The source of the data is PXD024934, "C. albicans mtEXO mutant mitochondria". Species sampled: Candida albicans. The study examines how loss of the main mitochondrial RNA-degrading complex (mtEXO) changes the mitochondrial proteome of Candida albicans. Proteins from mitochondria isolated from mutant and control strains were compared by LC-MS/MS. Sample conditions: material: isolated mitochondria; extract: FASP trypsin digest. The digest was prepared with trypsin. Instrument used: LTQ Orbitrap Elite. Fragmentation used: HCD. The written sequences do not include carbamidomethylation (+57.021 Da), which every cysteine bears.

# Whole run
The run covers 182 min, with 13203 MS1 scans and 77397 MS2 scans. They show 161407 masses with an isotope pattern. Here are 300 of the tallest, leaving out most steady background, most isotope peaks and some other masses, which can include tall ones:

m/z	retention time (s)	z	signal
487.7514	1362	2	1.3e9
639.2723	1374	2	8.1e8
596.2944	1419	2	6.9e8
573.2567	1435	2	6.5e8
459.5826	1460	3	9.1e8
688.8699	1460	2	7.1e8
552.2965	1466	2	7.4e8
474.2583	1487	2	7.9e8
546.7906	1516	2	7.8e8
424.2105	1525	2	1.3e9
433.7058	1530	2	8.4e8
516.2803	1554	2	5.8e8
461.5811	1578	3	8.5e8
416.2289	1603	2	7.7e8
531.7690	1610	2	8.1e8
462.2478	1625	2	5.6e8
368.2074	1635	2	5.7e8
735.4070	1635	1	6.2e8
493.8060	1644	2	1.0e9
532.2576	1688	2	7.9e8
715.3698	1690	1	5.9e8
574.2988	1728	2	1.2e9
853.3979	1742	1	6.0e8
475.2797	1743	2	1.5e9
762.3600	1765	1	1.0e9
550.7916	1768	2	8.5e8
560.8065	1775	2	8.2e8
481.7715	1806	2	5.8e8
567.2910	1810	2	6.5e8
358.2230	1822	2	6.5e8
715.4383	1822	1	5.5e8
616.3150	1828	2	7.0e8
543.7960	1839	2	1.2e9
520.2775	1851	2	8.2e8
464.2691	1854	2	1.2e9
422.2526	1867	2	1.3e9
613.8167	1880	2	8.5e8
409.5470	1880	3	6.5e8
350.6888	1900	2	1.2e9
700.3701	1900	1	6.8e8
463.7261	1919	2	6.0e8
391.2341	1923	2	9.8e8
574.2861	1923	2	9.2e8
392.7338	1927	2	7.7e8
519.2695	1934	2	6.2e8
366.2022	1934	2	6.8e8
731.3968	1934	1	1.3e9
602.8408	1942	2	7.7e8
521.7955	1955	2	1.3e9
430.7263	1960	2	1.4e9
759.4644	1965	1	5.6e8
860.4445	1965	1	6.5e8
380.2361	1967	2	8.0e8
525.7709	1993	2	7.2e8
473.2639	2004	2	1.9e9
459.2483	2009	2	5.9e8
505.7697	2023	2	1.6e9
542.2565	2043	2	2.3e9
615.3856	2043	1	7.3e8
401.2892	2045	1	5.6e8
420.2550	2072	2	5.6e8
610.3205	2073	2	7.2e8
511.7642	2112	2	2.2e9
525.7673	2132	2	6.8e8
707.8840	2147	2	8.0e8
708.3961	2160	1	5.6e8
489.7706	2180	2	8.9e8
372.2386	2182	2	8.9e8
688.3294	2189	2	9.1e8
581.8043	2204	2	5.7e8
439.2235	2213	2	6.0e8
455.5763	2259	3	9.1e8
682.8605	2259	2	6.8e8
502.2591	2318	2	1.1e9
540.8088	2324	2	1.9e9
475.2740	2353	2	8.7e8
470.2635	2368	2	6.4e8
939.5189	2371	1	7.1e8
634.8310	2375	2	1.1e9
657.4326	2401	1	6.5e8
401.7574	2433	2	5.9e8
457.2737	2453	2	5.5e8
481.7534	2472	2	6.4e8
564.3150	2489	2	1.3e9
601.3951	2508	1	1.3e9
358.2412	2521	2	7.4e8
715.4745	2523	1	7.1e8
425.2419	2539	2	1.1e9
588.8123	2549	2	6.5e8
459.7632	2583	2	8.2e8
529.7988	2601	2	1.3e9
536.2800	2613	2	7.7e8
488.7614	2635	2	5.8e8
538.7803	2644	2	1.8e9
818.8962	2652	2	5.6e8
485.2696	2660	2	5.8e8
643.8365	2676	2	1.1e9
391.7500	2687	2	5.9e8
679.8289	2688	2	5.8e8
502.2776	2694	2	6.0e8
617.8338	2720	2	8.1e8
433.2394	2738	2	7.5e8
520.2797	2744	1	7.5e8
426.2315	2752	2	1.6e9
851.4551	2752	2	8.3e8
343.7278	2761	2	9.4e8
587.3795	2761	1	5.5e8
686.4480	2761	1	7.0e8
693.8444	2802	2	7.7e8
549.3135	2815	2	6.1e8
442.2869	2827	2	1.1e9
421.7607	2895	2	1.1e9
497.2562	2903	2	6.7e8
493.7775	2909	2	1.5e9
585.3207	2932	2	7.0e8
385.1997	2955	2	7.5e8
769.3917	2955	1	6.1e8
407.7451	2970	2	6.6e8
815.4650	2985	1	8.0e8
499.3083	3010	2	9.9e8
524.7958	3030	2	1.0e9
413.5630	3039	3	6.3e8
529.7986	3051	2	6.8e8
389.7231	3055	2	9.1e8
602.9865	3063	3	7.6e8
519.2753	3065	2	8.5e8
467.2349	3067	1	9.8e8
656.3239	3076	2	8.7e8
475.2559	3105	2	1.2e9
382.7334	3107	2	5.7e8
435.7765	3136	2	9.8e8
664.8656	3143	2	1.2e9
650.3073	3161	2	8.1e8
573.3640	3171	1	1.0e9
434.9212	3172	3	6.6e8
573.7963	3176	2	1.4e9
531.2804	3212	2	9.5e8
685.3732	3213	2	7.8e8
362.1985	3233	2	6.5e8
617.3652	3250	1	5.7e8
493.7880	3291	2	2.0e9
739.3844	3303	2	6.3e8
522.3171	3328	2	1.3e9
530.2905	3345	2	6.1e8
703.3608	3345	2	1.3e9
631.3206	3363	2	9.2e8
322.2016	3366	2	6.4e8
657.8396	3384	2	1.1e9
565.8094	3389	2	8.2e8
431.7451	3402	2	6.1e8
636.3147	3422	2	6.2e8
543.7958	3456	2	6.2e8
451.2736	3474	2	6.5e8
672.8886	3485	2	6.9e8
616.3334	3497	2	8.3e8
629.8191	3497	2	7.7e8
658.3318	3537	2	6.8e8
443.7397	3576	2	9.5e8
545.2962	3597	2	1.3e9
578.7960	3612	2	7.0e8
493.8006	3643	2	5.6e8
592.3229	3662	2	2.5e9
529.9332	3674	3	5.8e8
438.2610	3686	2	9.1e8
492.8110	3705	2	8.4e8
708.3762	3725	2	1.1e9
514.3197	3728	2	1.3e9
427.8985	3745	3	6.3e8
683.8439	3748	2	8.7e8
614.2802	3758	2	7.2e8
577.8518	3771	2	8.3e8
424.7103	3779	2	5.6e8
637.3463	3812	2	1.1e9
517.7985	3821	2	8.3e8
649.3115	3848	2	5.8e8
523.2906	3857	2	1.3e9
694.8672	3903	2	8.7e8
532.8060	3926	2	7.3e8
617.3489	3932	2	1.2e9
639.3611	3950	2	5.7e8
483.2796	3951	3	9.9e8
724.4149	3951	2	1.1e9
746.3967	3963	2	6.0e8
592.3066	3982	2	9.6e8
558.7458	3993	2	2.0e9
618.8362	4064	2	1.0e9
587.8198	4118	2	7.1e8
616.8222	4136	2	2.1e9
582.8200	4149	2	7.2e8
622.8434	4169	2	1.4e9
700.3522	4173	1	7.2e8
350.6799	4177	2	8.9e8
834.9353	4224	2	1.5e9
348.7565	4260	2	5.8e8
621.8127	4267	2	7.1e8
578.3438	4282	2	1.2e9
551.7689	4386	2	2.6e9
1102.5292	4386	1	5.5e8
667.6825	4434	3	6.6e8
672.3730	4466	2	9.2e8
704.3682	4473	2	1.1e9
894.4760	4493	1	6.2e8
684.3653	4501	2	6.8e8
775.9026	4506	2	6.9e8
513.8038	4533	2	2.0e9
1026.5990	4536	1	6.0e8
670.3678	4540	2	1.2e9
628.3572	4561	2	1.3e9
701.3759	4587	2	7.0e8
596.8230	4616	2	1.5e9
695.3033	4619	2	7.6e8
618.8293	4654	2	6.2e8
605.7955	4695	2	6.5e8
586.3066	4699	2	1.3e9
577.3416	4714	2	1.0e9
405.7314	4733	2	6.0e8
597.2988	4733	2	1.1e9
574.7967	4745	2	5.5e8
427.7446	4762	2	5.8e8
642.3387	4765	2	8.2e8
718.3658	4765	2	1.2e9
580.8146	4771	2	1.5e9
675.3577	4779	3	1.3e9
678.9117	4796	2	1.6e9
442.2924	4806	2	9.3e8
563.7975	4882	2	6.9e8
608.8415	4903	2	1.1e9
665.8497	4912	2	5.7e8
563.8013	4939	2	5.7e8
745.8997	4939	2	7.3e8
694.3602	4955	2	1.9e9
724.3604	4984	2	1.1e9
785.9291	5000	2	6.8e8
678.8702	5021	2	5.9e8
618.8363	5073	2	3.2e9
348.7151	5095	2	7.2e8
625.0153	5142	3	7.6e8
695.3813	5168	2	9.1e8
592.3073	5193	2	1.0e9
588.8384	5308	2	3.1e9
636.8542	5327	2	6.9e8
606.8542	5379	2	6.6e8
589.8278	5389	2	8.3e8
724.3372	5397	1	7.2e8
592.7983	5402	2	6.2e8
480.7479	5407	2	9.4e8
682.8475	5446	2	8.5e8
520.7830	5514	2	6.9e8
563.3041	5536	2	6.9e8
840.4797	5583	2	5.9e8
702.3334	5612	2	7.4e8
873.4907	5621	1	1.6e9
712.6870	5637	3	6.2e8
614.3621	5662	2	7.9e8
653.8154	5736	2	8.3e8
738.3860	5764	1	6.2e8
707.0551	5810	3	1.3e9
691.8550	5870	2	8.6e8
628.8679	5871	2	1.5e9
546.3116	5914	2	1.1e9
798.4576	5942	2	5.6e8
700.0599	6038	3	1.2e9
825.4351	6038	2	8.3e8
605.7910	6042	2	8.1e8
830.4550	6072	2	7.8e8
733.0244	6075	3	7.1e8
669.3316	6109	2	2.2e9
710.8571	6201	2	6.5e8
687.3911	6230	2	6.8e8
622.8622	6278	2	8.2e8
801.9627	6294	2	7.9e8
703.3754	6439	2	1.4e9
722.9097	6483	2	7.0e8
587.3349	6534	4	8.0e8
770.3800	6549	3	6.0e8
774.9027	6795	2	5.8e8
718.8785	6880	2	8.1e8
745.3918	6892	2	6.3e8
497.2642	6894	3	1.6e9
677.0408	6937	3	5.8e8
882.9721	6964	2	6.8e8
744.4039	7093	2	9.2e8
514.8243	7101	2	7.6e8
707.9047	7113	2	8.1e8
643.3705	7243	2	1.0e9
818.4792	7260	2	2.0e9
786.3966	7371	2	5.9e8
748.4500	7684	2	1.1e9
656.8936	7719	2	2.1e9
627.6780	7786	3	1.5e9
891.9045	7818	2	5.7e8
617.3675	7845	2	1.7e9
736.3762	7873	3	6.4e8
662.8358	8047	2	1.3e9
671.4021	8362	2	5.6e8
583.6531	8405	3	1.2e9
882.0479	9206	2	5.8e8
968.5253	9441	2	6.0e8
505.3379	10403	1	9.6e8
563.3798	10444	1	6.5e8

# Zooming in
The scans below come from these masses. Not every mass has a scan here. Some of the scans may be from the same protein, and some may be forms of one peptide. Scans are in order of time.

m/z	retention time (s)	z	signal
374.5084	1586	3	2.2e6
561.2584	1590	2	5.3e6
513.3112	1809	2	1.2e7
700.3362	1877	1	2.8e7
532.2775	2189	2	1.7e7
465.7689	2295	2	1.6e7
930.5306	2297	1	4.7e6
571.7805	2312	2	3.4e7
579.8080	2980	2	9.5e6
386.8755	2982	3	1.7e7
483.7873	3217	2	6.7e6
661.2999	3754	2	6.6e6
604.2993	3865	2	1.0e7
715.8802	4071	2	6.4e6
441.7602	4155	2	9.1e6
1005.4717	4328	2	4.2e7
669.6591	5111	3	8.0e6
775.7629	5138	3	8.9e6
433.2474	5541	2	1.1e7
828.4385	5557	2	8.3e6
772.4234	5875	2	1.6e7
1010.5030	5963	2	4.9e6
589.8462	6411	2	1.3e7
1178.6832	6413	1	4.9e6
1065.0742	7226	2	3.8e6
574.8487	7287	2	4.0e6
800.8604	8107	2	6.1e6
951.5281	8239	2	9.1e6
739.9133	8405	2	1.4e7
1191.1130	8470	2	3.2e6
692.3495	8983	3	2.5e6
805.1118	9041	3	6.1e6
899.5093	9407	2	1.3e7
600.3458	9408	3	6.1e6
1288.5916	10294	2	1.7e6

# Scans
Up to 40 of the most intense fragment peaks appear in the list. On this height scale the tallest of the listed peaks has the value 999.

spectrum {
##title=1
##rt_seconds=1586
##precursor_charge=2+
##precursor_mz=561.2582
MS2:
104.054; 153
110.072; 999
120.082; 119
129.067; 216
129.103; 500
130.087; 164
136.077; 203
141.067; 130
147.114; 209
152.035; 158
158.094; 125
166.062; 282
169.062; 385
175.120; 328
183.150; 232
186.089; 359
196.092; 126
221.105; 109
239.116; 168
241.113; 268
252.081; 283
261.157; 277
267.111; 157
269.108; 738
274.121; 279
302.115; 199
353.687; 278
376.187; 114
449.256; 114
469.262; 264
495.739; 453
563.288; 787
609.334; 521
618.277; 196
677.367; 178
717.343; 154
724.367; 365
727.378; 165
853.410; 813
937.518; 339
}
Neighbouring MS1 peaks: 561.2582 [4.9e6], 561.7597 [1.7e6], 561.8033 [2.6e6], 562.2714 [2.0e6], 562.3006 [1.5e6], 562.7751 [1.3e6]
Possible sequences: {"MHEDGTIYR": 0.99}
From: valine--tRNA ligase (VAS1, A0A1D8PHR0)
Peak assignments:
mz,ion
175.120,y1 +R
609.334,y5
724.367,y6 +D
853.410,y7 +E
495.739,y8 2+ +H
269.108,b2 +MH
158.094,y1-NH3
241.113,a2
239.116,HE-CO internal
267.111,HE internal
104.054,M immonium
110.072,H immonium
136.077,Y immonium

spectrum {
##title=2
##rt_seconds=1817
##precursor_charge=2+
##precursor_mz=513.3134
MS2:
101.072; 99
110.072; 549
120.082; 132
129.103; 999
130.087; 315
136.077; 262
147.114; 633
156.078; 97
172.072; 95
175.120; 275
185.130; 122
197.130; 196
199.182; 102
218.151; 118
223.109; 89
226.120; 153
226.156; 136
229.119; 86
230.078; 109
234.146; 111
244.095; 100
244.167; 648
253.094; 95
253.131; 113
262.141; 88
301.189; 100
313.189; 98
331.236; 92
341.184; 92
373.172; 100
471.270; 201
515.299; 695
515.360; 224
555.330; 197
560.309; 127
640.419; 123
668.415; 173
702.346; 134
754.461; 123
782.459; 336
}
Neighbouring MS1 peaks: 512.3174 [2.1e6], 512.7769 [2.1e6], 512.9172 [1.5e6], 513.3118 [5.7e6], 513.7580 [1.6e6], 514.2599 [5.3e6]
Possible sequences: {"RGEIVINPK": 0.99}
From: valine--tRNA ligase (VAS1, A0A1D8PHR0)
Peak assignments:
mz,ion
147.114,y1 +K
244.167,y2 +P
555.330,b5
668.415,b6 +I
782.459,b7 +N
129.103,y1-H2O
130.087,y1-NH3
226.156,y2-H2O
341.184,y3-NH3
640.419,a6
754.461,a7

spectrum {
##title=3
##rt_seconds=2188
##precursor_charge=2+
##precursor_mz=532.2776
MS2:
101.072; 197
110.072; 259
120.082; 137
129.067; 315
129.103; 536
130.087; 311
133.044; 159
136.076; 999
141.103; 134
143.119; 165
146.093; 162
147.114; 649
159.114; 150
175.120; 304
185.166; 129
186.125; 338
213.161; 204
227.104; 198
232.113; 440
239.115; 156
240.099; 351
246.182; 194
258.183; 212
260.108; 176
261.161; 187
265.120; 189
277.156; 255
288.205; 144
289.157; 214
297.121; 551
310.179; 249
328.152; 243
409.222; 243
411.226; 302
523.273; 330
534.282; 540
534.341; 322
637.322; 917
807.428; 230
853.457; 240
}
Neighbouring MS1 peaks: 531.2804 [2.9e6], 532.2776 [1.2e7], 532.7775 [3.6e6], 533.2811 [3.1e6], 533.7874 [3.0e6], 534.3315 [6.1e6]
Possible sequences: {"QQGLPETYK": 0.99}
From: Importin-alpha export receptor (CAALFM_C107690CA, A0A1D8PE78)
Peak assignments:
mz,ion
147.114,y1 +K
310.179,y2 +Y
411.226,y3 +T
637.322,y5 +PE
807.428,y7 +GL
129.103,y1-H2O
130.087,y1-NH3
239.115,b2-H2O
240.099,b2-NH3
297.121,b3-NH3
409.222,b4-H2O
101.072,a1
523.273,precursor-H2O 2+
227.104,PE internal
265.120,TY internal
328.152,PET internal
136.076,Y immonium

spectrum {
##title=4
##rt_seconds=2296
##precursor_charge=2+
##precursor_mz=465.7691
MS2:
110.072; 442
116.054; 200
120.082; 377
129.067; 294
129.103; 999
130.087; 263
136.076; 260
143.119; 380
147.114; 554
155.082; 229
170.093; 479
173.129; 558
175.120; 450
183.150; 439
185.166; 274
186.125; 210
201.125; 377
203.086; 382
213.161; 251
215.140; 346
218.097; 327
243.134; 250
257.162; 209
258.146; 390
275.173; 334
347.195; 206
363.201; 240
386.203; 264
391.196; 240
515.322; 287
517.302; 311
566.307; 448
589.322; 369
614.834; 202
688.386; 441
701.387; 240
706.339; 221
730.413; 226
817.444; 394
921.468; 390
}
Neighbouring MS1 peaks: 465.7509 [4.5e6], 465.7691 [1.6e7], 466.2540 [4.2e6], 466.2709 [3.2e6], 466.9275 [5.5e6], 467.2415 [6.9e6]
Possible sequences: {"LSNVLEQK": 0.99}
From: valine--tRNA ligase (VAS1, A0A1D8PHR0)
Peak assignments:
mz,ion
147.114,y1 +K
275.173,y2 +Q
517.302,y4 +LE
730.413,y6 +NV
817.444,y7 +S
201.125,b2 +LS
129.103,y1-H2O
130.087,y1-NH3
257.162,y2-H2O
258.146,y2-NH3
386.203,y3-H2O
173.129,a2

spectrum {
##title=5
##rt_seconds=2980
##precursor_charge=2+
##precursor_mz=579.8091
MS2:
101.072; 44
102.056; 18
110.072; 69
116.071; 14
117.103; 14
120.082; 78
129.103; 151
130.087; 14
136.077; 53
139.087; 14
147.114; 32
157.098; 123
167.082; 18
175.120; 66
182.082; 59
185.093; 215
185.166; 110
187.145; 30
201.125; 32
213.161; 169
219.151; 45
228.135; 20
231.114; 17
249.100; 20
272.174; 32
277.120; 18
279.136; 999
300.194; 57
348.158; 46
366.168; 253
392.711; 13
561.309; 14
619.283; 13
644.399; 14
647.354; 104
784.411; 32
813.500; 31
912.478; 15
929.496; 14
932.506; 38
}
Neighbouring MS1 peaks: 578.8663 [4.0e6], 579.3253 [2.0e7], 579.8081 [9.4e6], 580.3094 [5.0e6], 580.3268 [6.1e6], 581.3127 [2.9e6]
Possible sequences: {"FVQHPFLDR": 0.90}
From: valine--tRNA ligase (VAS1, A0A1D8PHR0)
Peak assignments:
mz,ion
175.120,y1 +R
647.354,y5
784.411,y6 +H
392.711,y6 2+
912.478,y7 +Q
219.151,a2
101.072,Q immonium
110.072,H immonium
120.082,F immonium

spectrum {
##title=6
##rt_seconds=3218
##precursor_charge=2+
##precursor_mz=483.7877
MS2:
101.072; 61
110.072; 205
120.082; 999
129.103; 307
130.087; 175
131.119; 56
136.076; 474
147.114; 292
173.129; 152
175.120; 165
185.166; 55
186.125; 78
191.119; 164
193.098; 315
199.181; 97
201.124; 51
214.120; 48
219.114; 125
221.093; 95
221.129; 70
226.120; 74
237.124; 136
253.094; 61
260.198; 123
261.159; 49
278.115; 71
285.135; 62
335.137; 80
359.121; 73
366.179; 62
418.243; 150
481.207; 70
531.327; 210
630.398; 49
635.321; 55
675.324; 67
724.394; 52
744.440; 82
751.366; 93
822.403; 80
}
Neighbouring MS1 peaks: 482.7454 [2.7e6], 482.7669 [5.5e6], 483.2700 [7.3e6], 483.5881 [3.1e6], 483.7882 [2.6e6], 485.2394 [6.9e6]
Possible sequences: {"LIDHLDIK": 0.90}
From: Importin-alpha export receptor (CAALFM_C107690CA, A0A1D8PE78)
Peak assignments:
mz,ion
147.114,y1 +K
260.198,y2 +I
129.103,y1-H2O
130.087,y1-NH3
418.243,y7-H2O 2+
199.181,a2
110.072,H immonium

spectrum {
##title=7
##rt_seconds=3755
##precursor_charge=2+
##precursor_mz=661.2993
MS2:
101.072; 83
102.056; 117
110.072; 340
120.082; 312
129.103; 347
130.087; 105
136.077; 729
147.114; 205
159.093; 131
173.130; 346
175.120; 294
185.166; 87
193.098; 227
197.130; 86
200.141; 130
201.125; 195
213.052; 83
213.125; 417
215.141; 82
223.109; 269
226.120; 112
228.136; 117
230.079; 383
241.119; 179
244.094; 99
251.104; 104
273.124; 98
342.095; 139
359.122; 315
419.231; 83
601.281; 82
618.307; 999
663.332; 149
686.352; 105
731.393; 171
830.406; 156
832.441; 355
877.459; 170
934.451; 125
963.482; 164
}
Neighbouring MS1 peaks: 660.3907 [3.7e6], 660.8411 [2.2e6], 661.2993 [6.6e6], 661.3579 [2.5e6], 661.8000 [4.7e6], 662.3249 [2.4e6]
Possible sequences: {"DNEMTIPVCSR": 0.99}
From: valine--tRNA ligase (VAS1, A0A1D8PHR0)
Peak assignments:
mz,ion
175.120,y1 +R
618.307,y5
731.393,y6 +I
832.441,y7 +T
963.482,y8 +M
230.079,b2 +DN
359.122,b3 +E
601.281,y5-NH3
213.052,b2-NH3
342.095,b3-NH3
102.056,E immonium

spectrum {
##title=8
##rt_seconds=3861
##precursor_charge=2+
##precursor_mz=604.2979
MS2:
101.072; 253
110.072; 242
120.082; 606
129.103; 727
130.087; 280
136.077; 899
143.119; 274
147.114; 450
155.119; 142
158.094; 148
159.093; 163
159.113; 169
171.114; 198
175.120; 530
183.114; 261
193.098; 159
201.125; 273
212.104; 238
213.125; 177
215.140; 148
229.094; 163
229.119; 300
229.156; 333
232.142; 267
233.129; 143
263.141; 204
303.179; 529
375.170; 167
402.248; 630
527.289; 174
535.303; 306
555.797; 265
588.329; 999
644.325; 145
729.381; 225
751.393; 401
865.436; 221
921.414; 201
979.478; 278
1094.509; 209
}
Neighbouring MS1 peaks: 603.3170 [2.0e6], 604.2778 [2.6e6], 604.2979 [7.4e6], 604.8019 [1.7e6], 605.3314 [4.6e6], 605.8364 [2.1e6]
Possible sequences: {"LDNNYWVAGR": 0.99}
From: valine--tRNA ligase (VAS1, A0A1D8PHR0)
Peak assignments:
mz,ion
175.120,y1 +R
232.142,y2 +G
303.179,y3 +A
402.248,y4 +V
588.329,y5 +W
751.393,y6 +Y
865.436,y7 +N
979.478,y8 +N
1094.509,y9 +D
229.119,b2 +LD
158.094,y1-NH3
201.125,a2
143.119,VA-CO internal
171.114,VA internal
229.094,NN internal
136.077,Y immonium
159.093,W immonium

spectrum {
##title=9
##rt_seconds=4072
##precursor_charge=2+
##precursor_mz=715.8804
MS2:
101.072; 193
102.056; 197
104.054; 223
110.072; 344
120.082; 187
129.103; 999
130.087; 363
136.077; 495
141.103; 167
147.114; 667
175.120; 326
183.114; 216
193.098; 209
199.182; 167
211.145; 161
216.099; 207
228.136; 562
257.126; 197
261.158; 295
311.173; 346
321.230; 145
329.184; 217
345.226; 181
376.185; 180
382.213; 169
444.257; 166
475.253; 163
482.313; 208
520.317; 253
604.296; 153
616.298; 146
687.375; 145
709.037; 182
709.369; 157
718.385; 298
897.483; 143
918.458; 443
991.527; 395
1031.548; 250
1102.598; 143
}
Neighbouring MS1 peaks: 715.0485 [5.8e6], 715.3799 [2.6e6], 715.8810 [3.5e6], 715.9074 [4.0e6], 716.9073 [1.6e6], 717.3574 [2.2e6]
Possible sequences: {"LNTAISNLEVDNK": 0.99}
From: valine--tRNA ligase (VAS1, A0A1D8PHR0)
Peak assignments:
mz,ion
147.114,y1 +K
261.158,y2 +N
376.185,y3 +D
475.253,y4 +V
604.296,y5 +E
918.458,y8 +SNL
1031.548,y9 +I
228.136,b2 +LN
329.184,b3 +T
129.103,y1-H2O
130.087,y1-NH3
311.173,b3-H2O
382.213,b4-H2O
102.056,E immonium

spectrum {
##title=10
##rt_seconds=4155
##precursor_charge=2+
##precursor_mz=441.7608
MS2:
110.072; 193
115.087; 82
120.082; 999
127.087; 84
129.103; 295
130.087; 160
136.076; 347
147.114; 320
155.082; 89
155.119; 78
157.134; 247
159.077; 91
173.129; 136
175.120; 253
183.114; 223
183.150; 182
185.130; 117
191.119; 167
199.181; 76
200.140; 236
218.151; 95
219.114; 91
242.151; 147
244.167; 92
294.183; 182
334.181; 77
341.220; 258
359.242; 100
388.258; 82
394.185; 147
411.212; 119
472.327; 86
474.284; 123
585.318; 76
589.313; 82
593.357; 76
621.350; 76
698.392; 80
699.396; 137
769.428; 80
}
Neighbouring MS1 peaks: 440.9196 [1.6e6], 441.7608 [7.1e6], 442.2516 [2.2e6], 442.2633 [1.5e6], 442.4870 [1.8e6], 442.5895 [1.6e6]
Possible sequences: {"LAGALYFK": 0.80}
From: Importin-alpha export receptor (CAALFM_C107690CA, A0A1D8PE78), if the peptide is right
Peak assignments:
mz,ion
147.114,y1 +K
294.183,y2 +F
698.392,y6
769.428,y7 +A
185.130,b2 +LA
242.151,b3 +G
129.103,y1-H2O
130.087,y1-NH3
157.134,a2
120.082,F immonium
136.076,Y immonium

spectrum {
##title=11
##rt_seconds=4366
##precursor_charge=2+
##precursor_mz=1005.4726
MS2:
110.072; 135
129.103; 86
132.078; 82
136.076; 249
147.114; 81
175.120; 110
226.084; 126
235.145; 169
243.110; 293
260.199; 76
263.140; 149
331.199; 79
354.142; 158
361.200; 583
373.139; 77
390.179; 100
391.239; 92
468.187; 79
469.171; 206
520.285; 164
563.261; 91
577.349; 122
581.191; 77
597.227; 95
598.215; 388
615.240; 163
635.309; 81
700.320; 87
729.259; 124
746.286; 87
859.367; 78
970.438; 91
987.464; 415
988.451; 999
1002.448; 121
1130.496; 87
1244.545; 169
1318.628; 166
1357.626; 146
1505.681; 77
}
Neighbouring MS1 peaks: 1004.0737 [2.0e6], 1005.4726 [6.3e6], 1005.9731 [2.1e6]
Possible sequences: {"YVNQFLNQSTNHSDWR selected as M+1": 0.98}
From: Importin-alpha export receptor (CAALFM_C107690CA, A0A1D8PE78)
Peak assignments:
mz,ion
175.120,y1 +R
361.200,y2 +W
563.261,y4 +SD
700.320,y5 +H
1002.448,y8 +STN
1130.496,y9 +Q
1244.545,y10 +N
1357.626,y11 +L
263.140,b2 +YV
235.145,a2
390.179,NQF internal
110.072,H immonium
136.076,Y immonium

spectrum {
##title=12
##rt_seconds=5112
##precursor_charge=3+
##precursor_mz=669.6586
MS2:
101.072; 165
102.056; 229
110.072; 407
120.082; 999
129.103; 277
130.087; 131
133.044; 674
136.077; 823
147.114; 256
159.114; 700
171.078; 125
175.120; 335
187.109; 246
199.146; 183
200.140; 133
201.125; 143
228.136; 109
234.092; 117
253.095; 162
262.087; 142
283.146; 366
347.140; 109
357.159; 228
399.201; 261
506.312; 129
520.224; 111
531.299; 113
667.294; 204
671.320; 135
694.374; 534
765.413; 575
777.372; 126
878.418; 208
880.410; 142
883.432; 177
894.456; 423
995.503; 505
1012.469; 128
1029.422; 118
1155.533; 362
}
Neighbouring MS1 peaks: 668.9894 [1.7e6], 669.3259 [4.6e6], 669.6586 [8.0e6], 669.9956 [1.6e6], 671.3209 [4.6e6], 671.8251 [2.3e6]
Possible sequences: {"CPVYFVNIENEQIHDK selected as M+2": 0.98}
From: valine--tRNA ligase (VAS1, A0A1D8PHR0)
Peak assignments:
mz,ion
147.114,y1 +K
399.201,y3 +HD
883.432,y7
1012.469,y8 +E
357.159,b3 +CPV
520.224,b4 +Y
667.294,b5 +F
880.410,b7 +VN
129.103,y1-H2O
130.087,y1-NH3
133.044,a1
200.140,NI-CO internal
228.136,NI internal
253.095,HD internal
101.072,Q immonium
102.056,E immonium
110.072,H immonium
120.082,F immonium
136.077,Y immonium

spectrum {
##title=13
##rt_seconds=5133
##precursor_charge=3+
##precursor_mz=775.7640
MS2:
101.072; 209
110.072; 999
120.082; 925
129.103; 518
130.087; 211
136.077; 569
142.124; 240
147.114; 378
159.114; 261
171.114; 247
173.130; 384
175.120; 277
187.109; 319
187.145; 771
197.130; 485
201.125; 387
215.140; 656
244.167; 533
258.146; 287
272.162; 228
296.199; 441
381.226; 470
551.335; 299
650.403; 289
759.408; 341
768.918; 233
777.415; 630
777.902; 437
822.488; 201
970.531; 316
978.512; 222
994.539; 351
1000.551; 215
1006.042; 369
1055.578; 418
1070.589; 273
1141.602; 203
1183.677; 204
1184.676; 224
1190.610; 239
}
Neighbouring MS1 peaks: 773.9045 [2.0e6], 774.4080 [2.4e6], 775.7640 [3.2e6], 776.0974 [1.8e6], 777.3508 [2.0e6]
Possible sequences: {"LTVATTRPETIFGDTAVAVHPK selected as M+1": 0.99}
From: valine--tRNA ligase (VAS1, A0A1D8PHR0)
Peak assignments:
mz,ion
147.114,y1 +K
244.167,y2 +P
381.226,y3 +H
551.335,y5 +AV
650.403,y6 +V
822.488,y8 +TA
994.539,y10 +GD
1141.602,y11 +F
970.531,y18 2+
1006.042,y19 2+ +A
1055.578,y20 2+ +V
215.140,b2 +LT
1070.589,b10
1183.677,b11 +I
129.103,y1-H2O
130.087,y1-NH3
197.130,b2-H2O
296.199,b3-H2O
187.145,a2
171.114,VA internal
173.130,TV-CO internal
201.125,TV internal
272.162,TVA internal
110.072,H immonium
120.082,F immonium
1184.676,b11 isotope

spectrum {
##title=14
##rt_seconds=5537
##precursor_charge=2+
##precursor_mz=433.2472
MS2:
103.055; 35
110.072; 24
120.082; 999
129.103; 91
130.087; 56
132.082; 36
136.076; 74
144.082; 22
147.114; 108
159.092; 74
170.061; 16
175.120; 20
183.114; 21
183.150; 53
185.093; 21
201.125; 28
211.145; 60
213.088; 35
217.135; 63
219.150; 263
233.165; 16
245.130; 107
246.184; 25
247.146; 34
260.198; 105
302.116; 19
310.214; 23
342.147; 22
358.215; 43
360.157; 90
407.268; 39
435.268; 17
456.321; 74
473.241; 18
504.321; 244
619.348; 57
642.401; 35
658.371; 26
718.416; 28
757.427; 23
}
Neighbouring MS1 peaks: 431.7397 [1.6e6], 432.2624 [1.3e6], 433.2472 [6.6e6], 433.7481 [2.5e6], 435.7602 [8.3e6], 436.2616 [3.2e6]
Possible sequences: {"FVDPFLK": 0.99}
From: Importin-alpha export receptor (CAALFM_C107690CA, A0A1D8PE78)
Peak assignments:
mz,ion
147.114,y1 +K
260.198,y2 +L
407.268,y3 +F
504.321,y4 +P
619.348,y5 +D
718.416,y6 +V
247.146,b2 +FV
129.103,y1-H2O
130.087,y1-NH3
219.150,a2
185.093,DP-CO internal
213.088,DP internal
217.135,PF-CO internal
245.130,PF internal
358.215,PFL internal
360.157,DPF internal
473.241,DPFL internal
120.082,F immonium

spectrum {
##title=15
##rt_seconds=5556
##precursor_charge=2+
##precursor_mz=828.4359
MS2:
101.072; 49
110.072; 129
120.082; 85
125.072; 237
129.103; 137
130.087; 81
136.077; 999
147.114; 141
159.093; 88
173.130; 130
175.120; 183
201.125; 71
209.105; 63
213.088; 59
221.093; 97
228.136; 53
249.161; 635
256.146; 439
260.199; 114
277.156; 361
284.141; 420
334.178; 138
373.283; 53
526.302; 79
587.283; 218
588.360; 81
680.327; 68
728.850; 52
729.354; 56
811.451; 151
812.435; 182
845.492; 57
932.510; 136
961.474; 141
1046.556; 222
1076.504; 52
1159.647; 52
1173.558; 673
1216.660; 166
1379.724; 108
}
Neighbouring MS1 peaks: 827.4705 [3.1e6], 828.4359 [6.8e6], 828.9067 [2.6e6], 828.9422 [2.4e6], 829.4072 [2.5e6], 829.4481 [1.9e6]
Possible sequences: {"YLYGLNSTNQEILK": 0.90}
From: Importin-alpha export receptor (CAALFM_C107690CA, A0A1D8PE78)
Peak assignments:
mz,ion
147.114,y1 +K
260.199,y2 +L
373.283,y3 +I
932.510,y8
1046.556,y9 +N
1159.647,y10 +L
1216.660,y11 +G
1379.724,y12 +Y
277.156,b2 +YL
129.103,y1-H2O
130.087,y1-NH3
249.161,a2
221.093,YG internal
228.136,LN internal
334.178,LYG internal
101.072,Q immonium
136.077,Y immonium

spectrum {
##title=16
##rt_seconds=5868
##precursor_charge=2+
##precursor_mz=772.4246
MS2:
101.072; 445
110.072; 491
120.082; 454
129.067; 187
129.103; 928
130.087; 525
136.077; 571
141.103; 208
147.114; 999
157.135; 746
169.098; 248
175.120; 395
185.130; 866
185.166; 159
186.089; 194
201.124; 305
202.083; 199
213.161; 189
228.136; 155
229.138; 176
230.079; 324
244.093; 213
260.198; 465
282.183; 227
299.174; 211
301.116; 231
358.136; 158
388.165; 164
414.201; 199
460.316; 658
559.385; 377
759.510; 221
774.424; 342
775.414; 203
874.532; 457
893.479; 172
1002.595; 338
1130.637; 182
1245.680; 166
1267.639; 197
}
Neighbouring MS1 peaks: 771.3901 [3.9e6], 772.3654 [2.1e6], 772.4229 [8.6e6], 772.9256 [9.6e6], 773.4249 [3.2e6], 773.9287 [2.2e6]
Possible sequences: {"IANDQQDSIVSLIK": 0.99}
From: valine--tRNA ligase (VAS1, A0A1D8PHR0)
Peak assignments:
mz,ion
147.114,y1 +K
260.198,y2 +I
460.316,y4 +SL
559.385,y5 +V
874.532,y8 +DSI
1002.595,y9 +Q
1245.680,y11 +DQ
185.130,b2 +IA
299.174,b3 +N
414.201,b4 +D
129.103,y1-H2O
130.087,y1-NH3
157.135,a2
185.166,IV-CO internal
186.089,AN internal
201.124,SI internal
202.083,ND-CO internal
213.161,IV internal
230.079,ND internal
244.093,DQ internal
301.116,AND internal
358.136,NDQ internal
101.072,Q immonium

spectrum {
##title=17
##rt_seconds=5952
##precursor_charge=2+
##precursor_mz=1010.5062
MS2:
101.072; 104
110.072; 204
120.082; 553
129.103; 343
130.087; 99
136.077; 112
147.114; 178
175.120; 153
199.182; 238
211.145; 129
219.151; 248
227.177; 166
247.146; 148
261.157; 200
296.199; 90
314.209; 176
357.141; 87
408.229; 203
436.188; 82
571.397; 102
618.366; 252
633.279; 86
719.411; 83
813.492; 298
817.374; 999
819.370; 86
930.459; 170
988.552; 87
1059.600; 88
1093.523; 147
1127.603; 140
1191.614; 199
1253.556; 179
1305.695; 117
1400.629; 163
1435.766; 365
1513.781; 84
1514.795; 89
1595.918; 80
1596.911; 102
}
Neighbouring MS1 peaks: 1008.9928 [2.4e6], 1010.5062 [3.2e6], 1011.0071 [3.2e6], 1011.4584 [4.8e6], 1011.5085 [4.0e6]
Possible sequences: {"LLSMTNFNQDHTPIFNK": 0.90}
From: Importin-alpha export receptor (CAALFM_C107690CA, A0A1D8PE78)
Peak assignments:
mz,ion
147.114,y1 +K
261.157,y2 +N
408.229,y3 +F
618.366,y5 +PI
719.411,y6 +T
227.177,b2 +LL
314.209,b3 +S
129.103,y1-H2O
130.087,y1-NH3
296.199,b3-H2O
199.182,a2
101.072,Q immonium
110.072,H immonium
120.082,F immonium

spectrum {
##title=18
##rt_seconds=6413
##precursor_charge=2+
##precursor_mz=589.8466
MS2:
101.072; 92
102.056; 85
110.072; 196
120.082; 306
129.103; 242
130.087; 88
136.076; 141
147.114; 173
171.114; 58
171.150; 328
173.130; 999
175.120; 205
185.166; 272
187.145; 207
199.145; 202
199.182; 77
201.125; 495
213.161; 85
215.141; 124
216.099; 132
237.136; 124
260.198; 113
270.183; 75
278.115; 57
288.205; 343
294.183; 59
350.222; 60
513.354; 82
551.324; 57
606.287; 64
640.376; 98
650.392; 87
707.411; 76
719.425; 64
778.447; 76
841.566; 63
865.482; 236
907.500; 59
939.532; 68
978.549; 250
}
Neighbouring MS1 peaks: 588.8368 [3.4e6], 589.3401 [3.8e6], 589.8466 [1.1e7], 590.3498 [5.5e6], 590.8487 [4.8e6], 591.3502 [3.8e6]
Possible sequences: {"SLLSQYNILK": 0.99}
From: valine--tRNA ligase (VAS1, A0A1D8PHR0)
Peak assignments:
mz,ion
147.114,y1 +K
260.198,y2 +L
650.392,y5 +YNI
778.447,y6 +Q
865.482,y7 +S
201.125,b2 +SL
129.103,y1-H2O
130.087,y1-NH3
173.130,a2
216.099,SQ internal
278.115,YN internal
101.072,Q immonium
136.076,Y immonium

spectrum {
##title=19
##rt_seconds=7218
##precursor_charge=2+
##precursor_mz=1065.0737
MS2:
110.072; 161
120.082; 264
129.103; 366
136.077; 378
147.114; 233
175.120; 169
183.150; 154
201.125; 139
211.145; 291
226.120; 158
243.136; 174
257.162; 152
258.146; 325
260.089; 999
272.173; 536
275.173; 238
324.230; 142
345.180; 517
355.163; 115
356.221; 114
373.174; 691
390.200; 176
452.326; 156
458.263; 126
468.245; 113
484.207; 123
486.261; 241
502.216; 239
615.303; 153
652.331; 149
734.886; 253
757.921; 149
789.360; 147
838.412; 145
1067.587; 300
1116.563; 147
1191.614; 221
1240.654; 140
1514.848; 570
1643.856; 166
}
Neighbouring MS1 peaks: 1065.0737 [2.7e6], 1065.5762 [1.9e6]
Possible sequences: {"SGDIIEPLLKPQWYVDQK": 0.99}
From: valine--tRNA ligase (VAS1, A0A1D8PHR0)
Peak assignments:
mz,ion
147.114,y1 +K
275.173,y2 +Q
390.200,y3 +D
652.331,y5 +YV
838.412,y6 +W
1191.614,y9 +KPQ
1514.848,y12 +PLL
757.921,y12 2+
260.089,b3 +SGD
373.174,b4 +I
486.261,b5 +I
615.303,b6 +E
129.103,y1-H2O
257.162,y2-H2O
258.146,y2-NH3
355.163,b4-H2O
468.245,b5-H2O
345.180,a4
458.263,a5
183.150,PL-CO internal
211.145,PL internal
226.120,PQ internal
243.136,IE internal
324.230,PLL internal
356.221,IIE internal
452.326,PLLK internal
789.360,PQWYVD internal
136.077,Y immonium

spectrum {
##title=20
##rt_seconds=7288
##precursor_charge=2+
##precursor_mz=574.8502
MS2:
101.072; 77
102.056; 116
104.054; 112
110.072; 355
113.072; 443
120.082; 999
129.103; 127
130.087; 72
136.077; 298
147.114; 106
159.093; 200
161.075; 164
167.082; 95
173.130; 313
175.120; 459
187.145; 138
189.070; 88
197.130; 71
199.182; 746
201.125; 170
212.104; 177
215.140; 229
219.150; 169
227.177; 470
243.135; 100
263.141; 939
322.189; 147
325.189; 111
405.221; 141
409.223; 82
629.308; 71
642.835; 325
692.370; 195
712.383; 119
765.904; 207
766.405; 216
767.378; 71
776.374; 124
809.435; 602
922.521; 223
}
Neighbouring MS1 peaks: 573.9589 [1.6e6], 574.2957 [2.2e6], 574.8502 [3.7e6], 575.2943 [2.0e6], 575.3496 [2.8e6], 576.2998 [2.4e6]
Possible sequences: {"IILPNIYFR": 0.99}
From: Importin-alpha export receptor (CAALFM_C107690CA, A0A1D8PE78)
Peak assignments:
mz,ion
175.120,y1 +R
322.189,y2 +F
712.383,y5 +NIY
809.435,y6 +P
405.221,y6 2+
922.521,y7 +L
227.177,b2 +II
199.182,a2
212.104,PN internal
325.189,LPN internal
120.082,F immonium
136.077,Y immonium

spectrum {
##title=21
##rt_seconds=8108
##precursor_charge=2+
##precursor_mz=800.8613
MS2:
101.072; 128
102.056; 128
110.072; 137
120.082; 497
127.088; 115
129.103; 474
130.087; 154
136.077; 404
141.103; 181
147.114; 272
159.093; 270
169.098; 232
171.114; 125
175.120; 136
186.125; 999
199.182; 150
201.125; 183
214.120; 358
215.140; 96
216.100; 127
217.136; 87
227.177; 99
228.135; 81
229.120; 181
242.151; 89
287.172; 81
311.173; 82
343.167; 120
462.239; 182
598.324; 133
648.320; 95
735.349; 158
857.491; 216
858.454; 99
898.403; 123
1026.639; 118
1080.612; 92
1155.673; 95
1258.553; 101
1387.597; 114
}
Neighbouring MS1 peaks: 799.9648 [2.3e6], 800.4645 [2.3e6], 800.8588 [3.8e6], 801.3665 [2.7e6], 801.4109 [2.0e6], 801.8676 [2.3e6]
Possible sequences: {"NVESSWYSWWEK": 0.99}
From: valine--tRNA ligase (VAS1, A0A1D8PHR0)
Peak assignments:
mz,ion
147.114,y1 +K
462.239,y3 +WE
648.320,y4 +W
735.349,y5 +S
898.403,y6 +Y
1258.553,y9 +SSW
1387.597,y10 +E
214.120,b2 +NV
343.167,b3 +E
129.103,y1-H2O
130.087,y1-NH3
186.125,a2
201.125,VE-CO internal
229.120,VE internal
102.056,E immonium
136.077,Y immonium
159.093,W immonium

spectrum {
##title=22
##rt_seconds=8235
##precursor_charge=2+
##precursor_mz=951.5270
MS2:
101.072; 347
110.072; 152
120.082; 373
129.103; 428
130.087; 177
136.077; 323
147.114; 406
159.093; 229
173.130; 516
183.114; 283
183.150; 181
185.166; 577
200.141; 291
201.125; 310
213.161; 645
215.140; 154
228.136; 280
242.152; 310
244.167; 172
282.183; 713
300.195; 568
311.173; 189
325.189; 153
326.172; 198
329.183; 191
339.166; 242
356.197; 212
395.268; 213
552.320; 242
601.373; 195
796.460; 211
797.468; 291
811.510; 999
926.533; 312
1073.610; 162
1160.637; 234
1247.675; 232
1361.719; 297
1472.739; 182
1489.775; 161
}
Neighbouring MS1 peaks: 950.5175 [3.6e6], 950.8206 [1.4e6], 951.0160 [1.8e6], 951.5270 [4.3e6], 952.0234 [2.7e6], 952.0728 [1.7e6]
Possible sequences: {"IVSIQNSSFDPLNNLIK": 0.99}
From: Importin-alpha export receptor (CAALFM_C107690CA, A0A1D8PE78)
Peak assignments:
mz,ion
147.114,y1 +K
601.373,y5
811.510,y7 +PL
926.533,y8 +D
1073.610,y9 +F
1160.637,y10 +S
1247.675,y11 +S
1361.719,y12 +N
1489.775,y13 +Q
213.161,b2 +IV
300.195,b3 +S
129.103,y1-H2O
130.087,y1-NH3
1472.739,y13-NH3
282.183,b3-H2O
395.268,b4-H2O
185.166,a2
173.130,SI-CO internal
183.114,SI-H2O internal
200.141,LN-CO internal
201.125,SI internal
228.136,LN internal
242.152,IQ internal
311.173,SIQ-H2O internal
325.189,PLN internal
326.172,DPL internal
329.183,SIQ internal
356.197,IQN internal
552.320,PLNNL internal
101.072,Q immonium
120.082,F immonium

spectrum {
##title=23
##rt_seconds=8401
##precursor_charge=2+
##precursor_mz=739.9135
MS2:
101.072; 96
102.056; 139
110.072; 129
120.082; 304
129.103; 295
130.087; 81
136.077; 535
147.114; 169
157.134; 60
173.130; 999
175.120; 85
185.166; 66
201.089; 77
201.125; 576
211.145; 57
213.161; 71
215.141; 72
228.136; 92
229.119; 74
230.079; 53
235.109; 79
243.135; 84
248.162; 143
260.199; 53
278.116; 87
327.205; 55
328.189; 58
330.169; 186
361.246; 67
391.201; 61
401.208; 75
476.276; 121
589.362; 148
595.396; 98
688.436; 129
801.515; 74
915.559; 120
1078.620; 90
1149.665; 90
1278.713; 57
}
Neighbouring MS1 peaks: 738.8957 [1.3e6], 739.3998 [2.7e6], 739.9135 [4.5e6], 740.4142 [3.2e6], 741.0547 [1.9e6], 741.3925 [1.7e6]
Possible sequences: {"SLEAYNLVLDITK": 0.99}
From: valine--tRNA ligase (VAS1, A0A1D8PHR0)
Peak assignments:
mz,ion
147.114,y1 +K
248.162,y2 +T
361.246,y3 +I
476.276,y4 +D
589.362,y5 +L
688.436,y6 +V
801.515,y7 +L
915.559,y8 +N
1078.620,y9 +Y
1149.665,y10 +A
1278.713,y11 +E
201.125,b2 +SL
330.169,b3 +E
401.208,b4 +A
129.103,y1-H2O
130.087,y1-NH3
173.130,a2
185.166,LV-CO internal
201.089,EA internal
213.161,LV internal
215.141,IT internal
228.136,NL internal
229.119,LD internal
235.109,AY internal
243.135,LE internal
278.116,YN internal
327.205,NLV internal
328.189,VLD internal
391.201,YNL internal
102.056,E immonium
136.077,Y immonium

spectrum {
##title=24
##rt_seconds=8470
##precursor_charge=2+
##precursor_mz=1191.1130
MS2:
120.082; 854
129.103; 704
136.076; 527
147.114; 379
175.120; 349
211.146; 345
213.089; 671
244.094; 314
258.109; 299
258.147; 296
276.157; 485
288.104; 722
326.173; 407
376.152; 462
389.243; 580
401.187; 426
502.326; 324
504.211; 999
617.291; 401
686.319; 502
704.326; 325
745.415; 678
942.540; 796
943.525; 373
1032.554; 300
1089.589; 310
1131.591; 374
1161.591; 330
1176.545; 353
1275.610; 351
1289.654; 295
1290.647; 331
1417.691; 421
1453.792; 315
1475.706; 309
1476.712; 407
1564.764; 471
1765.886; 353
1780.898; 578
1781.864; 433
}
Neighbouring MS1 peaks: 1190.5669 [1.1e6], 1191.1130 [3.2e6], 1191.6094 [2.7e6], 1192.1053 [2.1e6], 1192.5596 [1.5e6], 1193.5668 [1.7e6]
Possible sequences: {"IPDYQSLFQQESSINEIIEK": 0.90}
From: Importin-alpha export receptor (CAALFM_C107690CA, A0A1D8PE78)
Peak assignments:
mz,ion
147.114,y1 +K
276.157,y2 +E
389.243,y3 +I
502.326,y4 +I
745.415,y6 +NE
1032.554,y9 +SSI
1161.591,y10 +E
1289.654,y11 +Q
1417.691,y12 +Q
1564.764,y13 +F
211.146,b2 +IP
326.173,b3 +D
617.291,b5 +YQ
704.326,b6 +S
129.103,y1-H2O
258.147,y2-H2O
686.319,b6-H2O
213.089,PD internal
244.094,NE internal
258.109,QE internal
376.152,PDY internal
504.211,PDYQ internal
120.082,F immonium
136.076,Y immonium
1290.647,y11 isotope

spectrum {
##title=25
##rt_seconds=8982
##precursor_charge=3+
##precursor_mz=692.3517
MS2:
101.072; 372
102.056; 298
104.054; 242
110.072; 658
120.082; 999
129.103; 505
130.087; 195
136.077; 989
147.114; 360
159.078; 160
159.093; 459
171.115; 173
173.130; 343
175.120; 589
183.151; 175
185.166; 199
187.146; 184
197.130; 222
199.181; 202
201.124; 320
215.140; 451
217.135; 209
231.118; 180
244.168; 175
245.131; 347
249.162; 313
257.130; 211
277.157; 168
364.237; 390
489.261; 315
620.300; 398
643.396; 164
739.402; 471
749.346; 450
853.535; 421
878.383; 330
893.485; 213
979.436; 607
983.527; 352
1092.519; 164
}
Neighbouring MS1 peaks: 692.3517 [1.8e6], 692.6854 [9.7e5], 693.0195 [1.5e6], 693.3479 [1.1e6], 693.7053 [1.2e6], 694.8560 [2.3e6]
Possible sequences: {"LIHPFMPFITEEMWQR": 0.99}
From: valine--tRNA ligase (VAS1, A0A1D8PHR0)
Peak assignments:
mz,ion
175.120,y1 +R
489.261,y3 +WQ
245.131,y3 2+
620.300,y4 +M
749.346,y5 +E
878.383,y6 +E
979.436,y7 +T
1092.519,y8 +I
364.237,b3 +LIH
739.402,b6 +PFM
983.527,b8 +PF
199.181,a2
187.146,IT-CO internal
197.130,IT-H2O internal
215.140,IT internal
101.072,Q immonium
102.056,E immonium
104.054,M immonium
110.072,H immonium
120.082,F immonium
159.093,W immonium

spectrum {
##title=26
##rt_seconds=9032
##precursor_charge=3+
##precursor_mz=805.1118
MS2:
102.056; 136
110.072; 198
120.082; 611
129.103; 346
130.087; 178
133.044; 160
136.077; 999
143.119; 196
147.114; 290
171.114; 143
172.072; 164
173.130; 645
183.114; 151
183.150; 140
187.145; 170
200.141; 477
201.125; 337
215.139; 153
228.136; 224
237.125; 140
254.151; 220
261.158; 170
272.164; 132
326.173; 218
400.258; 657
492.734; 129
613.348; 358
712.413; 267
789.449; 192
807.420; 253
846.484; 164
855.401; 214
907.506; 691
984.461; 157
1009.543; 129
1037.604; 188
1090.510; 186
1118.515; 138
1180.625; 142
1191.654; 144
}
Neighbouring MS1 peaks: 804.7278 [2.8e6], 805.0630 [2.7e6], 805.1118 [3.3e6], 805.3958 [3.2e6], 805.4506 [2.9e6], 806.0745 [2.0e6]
Possible sequences: {"SLGNVVDPLDVINGIPLQGLHDK": 0.60}
From: valine--tRNA ligase (VAS1, A0A1D8PHR0), if the peptide is right
Peak assignments:
mz,ion
147.114,y1 +K
907.506,y8
1191.654,y11 +NGI
201.125,b2 +SL
129.103,y1-H2O
130.087,y1-NH3
183.114,b2-H2O
173.130,a2
326.173,DPL internal
110.072,H immonium

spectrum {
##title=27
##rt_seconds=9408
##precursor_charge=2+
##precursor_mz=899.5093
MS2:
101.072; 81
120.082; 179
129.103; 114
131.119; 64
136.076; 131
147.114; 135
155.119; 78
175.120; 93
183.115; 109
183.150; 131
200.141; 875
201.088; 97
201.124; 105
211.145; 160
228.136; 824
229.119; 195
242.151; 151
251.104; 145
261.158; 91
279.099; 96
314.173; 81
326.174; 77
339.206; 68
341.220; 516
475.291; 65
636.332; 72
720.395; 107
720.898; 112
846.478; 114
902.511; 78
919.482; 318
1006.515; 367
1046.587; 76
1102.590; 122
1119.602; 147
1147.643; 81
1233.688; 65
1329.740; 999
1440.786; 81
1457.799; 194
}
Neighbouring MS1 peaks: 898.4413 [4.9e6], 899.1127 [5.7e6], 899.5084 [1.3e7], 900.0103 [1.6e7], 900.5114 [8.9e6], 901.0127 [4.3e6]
Possible sequences: {"NLIQPLLSPSVWQFR": 0.99}
From: Importin-alpha export receptor (CAALFM_C107690CA, A0A1D8PE78)
Peak assignments:
mz,ion
175.120,y1 +R
636.332,y4 +WQF
919.482,y7 +PSV
1006.515,y8 +S
1119.602,y9 +L
1329.740,y11 +PL
1457.799,y12 +Q
228.136,b2 +NL
341.220,b3 +I
1440.786,y12-NH3
720.395,y12-H2O 2+
1046.587,b10-NH3
200.141,a2
183.115,LS-H2O internal
183.150,PL-CO internal
201.124,LS internal
211.145,PL internal
242.151,IQ internal
339.206,IQP internal
101.072,Q immonium
120.082,F immonium
720.898,y12-H2O 2+ isotope

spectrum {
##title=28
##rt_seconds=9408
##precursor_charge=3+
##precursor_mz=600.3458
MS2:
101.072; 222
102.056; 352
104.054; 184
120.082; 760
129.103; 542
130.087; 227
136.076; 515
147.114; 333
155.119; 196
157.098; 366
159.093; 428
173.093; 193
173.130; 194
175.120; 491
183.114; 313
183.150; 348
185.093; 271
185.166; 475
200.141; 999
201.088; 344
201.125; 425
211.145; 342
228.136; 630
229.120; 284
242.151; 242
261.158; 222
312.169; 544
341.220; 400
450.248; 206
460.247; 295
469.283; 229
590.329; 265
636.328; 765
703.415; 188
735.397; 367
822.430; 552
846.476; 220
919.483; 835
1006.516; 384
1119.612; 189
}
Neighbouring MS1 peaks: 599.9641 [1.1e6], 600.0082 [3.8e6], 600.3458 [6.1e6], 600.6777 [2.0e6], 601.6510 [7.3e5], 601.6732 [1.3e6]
Possible sequences: {"NLIQPLLSPSVWQFR selected as M+1": 0.99}
From: Importin-alpha export receptor (CAALFM_C107690CA, A0A1D8PE78)
Peak assignments:
mz,ion
175.120,y1 +R
450.248,y3 +QF
636.328,y4 +W
735.397,y5 +V
822.430,y6 +S
919.483,y7 +P
460.247,y7 2+
1006.516,y8 +S
228.136,b2 +NL
341.220,b3 +I
469.283,b4 +Q
200.141,a2
157.098,SP-CO internal
173.130,LS-CO internal
183.114,LS-H2O internal
183.150,PL-CO internal
185.093,SP internal
201.125,LS internal
211.145,PL internal
242.151,IQ internal
101.072,Q immonium
120.082,F immonium
159.093,W immonium

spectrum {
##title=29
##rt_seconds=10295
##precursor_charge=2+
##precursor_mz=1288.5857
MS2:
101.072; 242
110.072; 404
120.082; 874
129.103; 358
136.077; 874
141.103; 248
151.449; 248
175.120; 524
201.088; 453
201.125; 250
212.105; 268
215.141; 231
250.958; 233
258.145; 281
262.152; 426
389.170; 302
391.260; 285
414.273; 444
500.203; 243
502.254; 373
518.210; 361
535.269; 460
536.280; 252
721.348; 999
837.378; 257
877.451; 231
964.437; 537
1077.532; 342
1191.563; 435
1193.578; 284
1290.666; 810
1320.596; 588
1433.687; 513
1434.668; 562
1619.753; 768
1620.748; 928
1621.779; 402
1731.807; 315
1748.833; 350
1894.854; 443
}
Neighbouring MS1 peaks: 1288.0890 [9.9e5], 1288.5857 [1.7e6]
Possible sequences: {"TSEAEYFQWLENIQDWCISR selected as M+1": 0.65, "TSEAEYFQ(deam)WLENIQDWCISR": 0.35}
From: valine--tRNA ligase (VAS1, A0A1D8PHR0)
Peak assignments (first sequence):
mz,ion
175.120,y1 +R
262.152,y2 +S
535.269,y4 +CI
721.348,y5 +W
964.437,y7 +QD
1077.532,y8 +I
1191.563,y9 +N
1320.596,y10 +E
1433.687,y11 +L
1619.753,y12 +W
389.170,b4
518.210,b5 +E
500.203,b5-H2O
201.088,EA internal
201.125,IS internal
101.072,Q immonium
120.082,F immonium
136.077,Y immonium
1620.748,y12 isotope

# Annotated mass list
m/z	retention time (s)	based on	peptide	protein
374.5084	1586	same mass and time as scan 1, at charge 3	MHEDGTIYR	VAS1
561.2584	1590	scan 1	MHEDGTIYR	VAS1
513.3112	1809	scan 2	RGEIVINPK	VAS1
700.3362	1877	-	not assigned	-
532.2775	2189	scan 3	QQGLPETYK	Importin-alpha export receptor (A0A1D8PE78)
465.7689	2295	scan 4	LSNVLEQK	VAS1
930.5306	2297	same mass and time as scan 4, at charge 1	LSNVLEQK	VAS1
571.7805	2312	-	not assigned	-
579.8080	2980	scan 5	FVQHPFLDR	VAS1
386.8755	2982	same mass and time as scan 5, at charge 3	FVQHPFLDR	VAS1
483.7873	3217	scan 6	LIDHLDIK	Importin-alpha export receptor (A0A1D8PE78)
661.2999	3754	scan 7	DNEMTIPVCSR	VAS1
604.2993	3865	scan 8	LDNNYWVAGR	VAS1
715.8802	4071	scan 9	LNTAISNLEVDNK	VAS1
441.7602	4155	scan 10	LAGALYFK (uncertain)	Importin-alpha export receptor (A0A1D8PE78), if the peptide is right
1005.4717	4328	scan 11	YVNQFLNQSTNHSDWR selected as M+1	Importin-alpha export receptor (A0A1D8PE78)
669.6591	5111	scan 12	CPVYFVNIENEQIHDK selected as M+2	VAS1
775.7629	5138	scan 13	LTVATTRPETIFGDTAVAVHPK selected as M+1	VAS1
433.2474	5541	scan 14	FVDPFLK	Importin-alpha export receptor (A0A1D8PE78)
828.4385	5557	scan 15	YLYGLNSTNQEILK	Importin-alpha export receptor (A0A1D8PE78)
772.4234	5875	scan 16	IANDQQDSIVSLIK	VAS1
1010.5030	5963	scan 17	LLSMTNFNQDHTPIFNK	Importin-alpha export receptor (A0A1D8PE78)
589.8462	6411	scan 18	SLLSQYNILK	VAS1
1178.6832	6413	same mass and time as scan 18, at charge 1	SLLSQYNILK	VAS1
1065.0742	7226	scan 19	SGDIIEPLLKPQWYVDQK	VAS1
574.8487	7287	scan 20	IILPNIYFR	Importin-alpha export receptor (A0A1D8PE78)
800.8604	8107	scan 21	NVESSWYSWWEK	VAS1
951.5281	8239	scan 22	IVSIQNSSFDPLNNLIK	Importin-alpha export receptor (A0A1D8PE78)
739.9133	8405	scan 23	SLEAYNLVLDITK	VAS1
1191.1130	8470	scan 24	IPDYQSLFQQESSINEIIEK	Importin-alpha export receptor (A0A1D8PE78)
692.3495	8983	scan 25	LIHPFMPFITEEMWQR	VAS1
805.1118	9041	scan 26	SLGNVVDPLDVINGIPLQGLHDK (uncertain)	VAS1, if the peptide is right
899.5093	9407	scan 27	NLIQPLLSPSVWQFR	Importin-alpha export receptor (A0A1D8PE78)
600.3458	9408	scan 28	NLIQPLLSPSVWQFR selected as M+1	Importin-alpha export receptor (A0A1D8PE78)
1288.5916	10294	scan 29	TSEAEYFQWLENIQDWCISR selected as M+1 (uncertain)	VAS1

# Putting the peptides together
- Scans 1, 2, 4, 5, 7, 8, 9, 12, 13, 16, 18, 19, 21, 23, 25 and 29: 16 peptides of valine--tRNA ligase (VAS1, A0A1D8PHR0). These scans cover residues 163-174, 319-327, 338-350, 388-409, 420-428, 514-542, 554-582, 590-615, 913-928, 960-972, 976-985, 1001-1014 and 1064-1071 of its 1119 residues. Scan 26 may belong here too.
- Scans 3, 6, 11, 14, 15, 17, 20, 22, 24, 27 and 28: 10 peptides of Importin-alpha export receptor (CAALFM_C107690CA, A0A1D8PE78). These scans cover residues 179-185, 328-356, 409-424, 516-523, 539-555, 708-731, 990-1006 and 1028-1041 of its 1045 residues. Scan 10 may belong here too.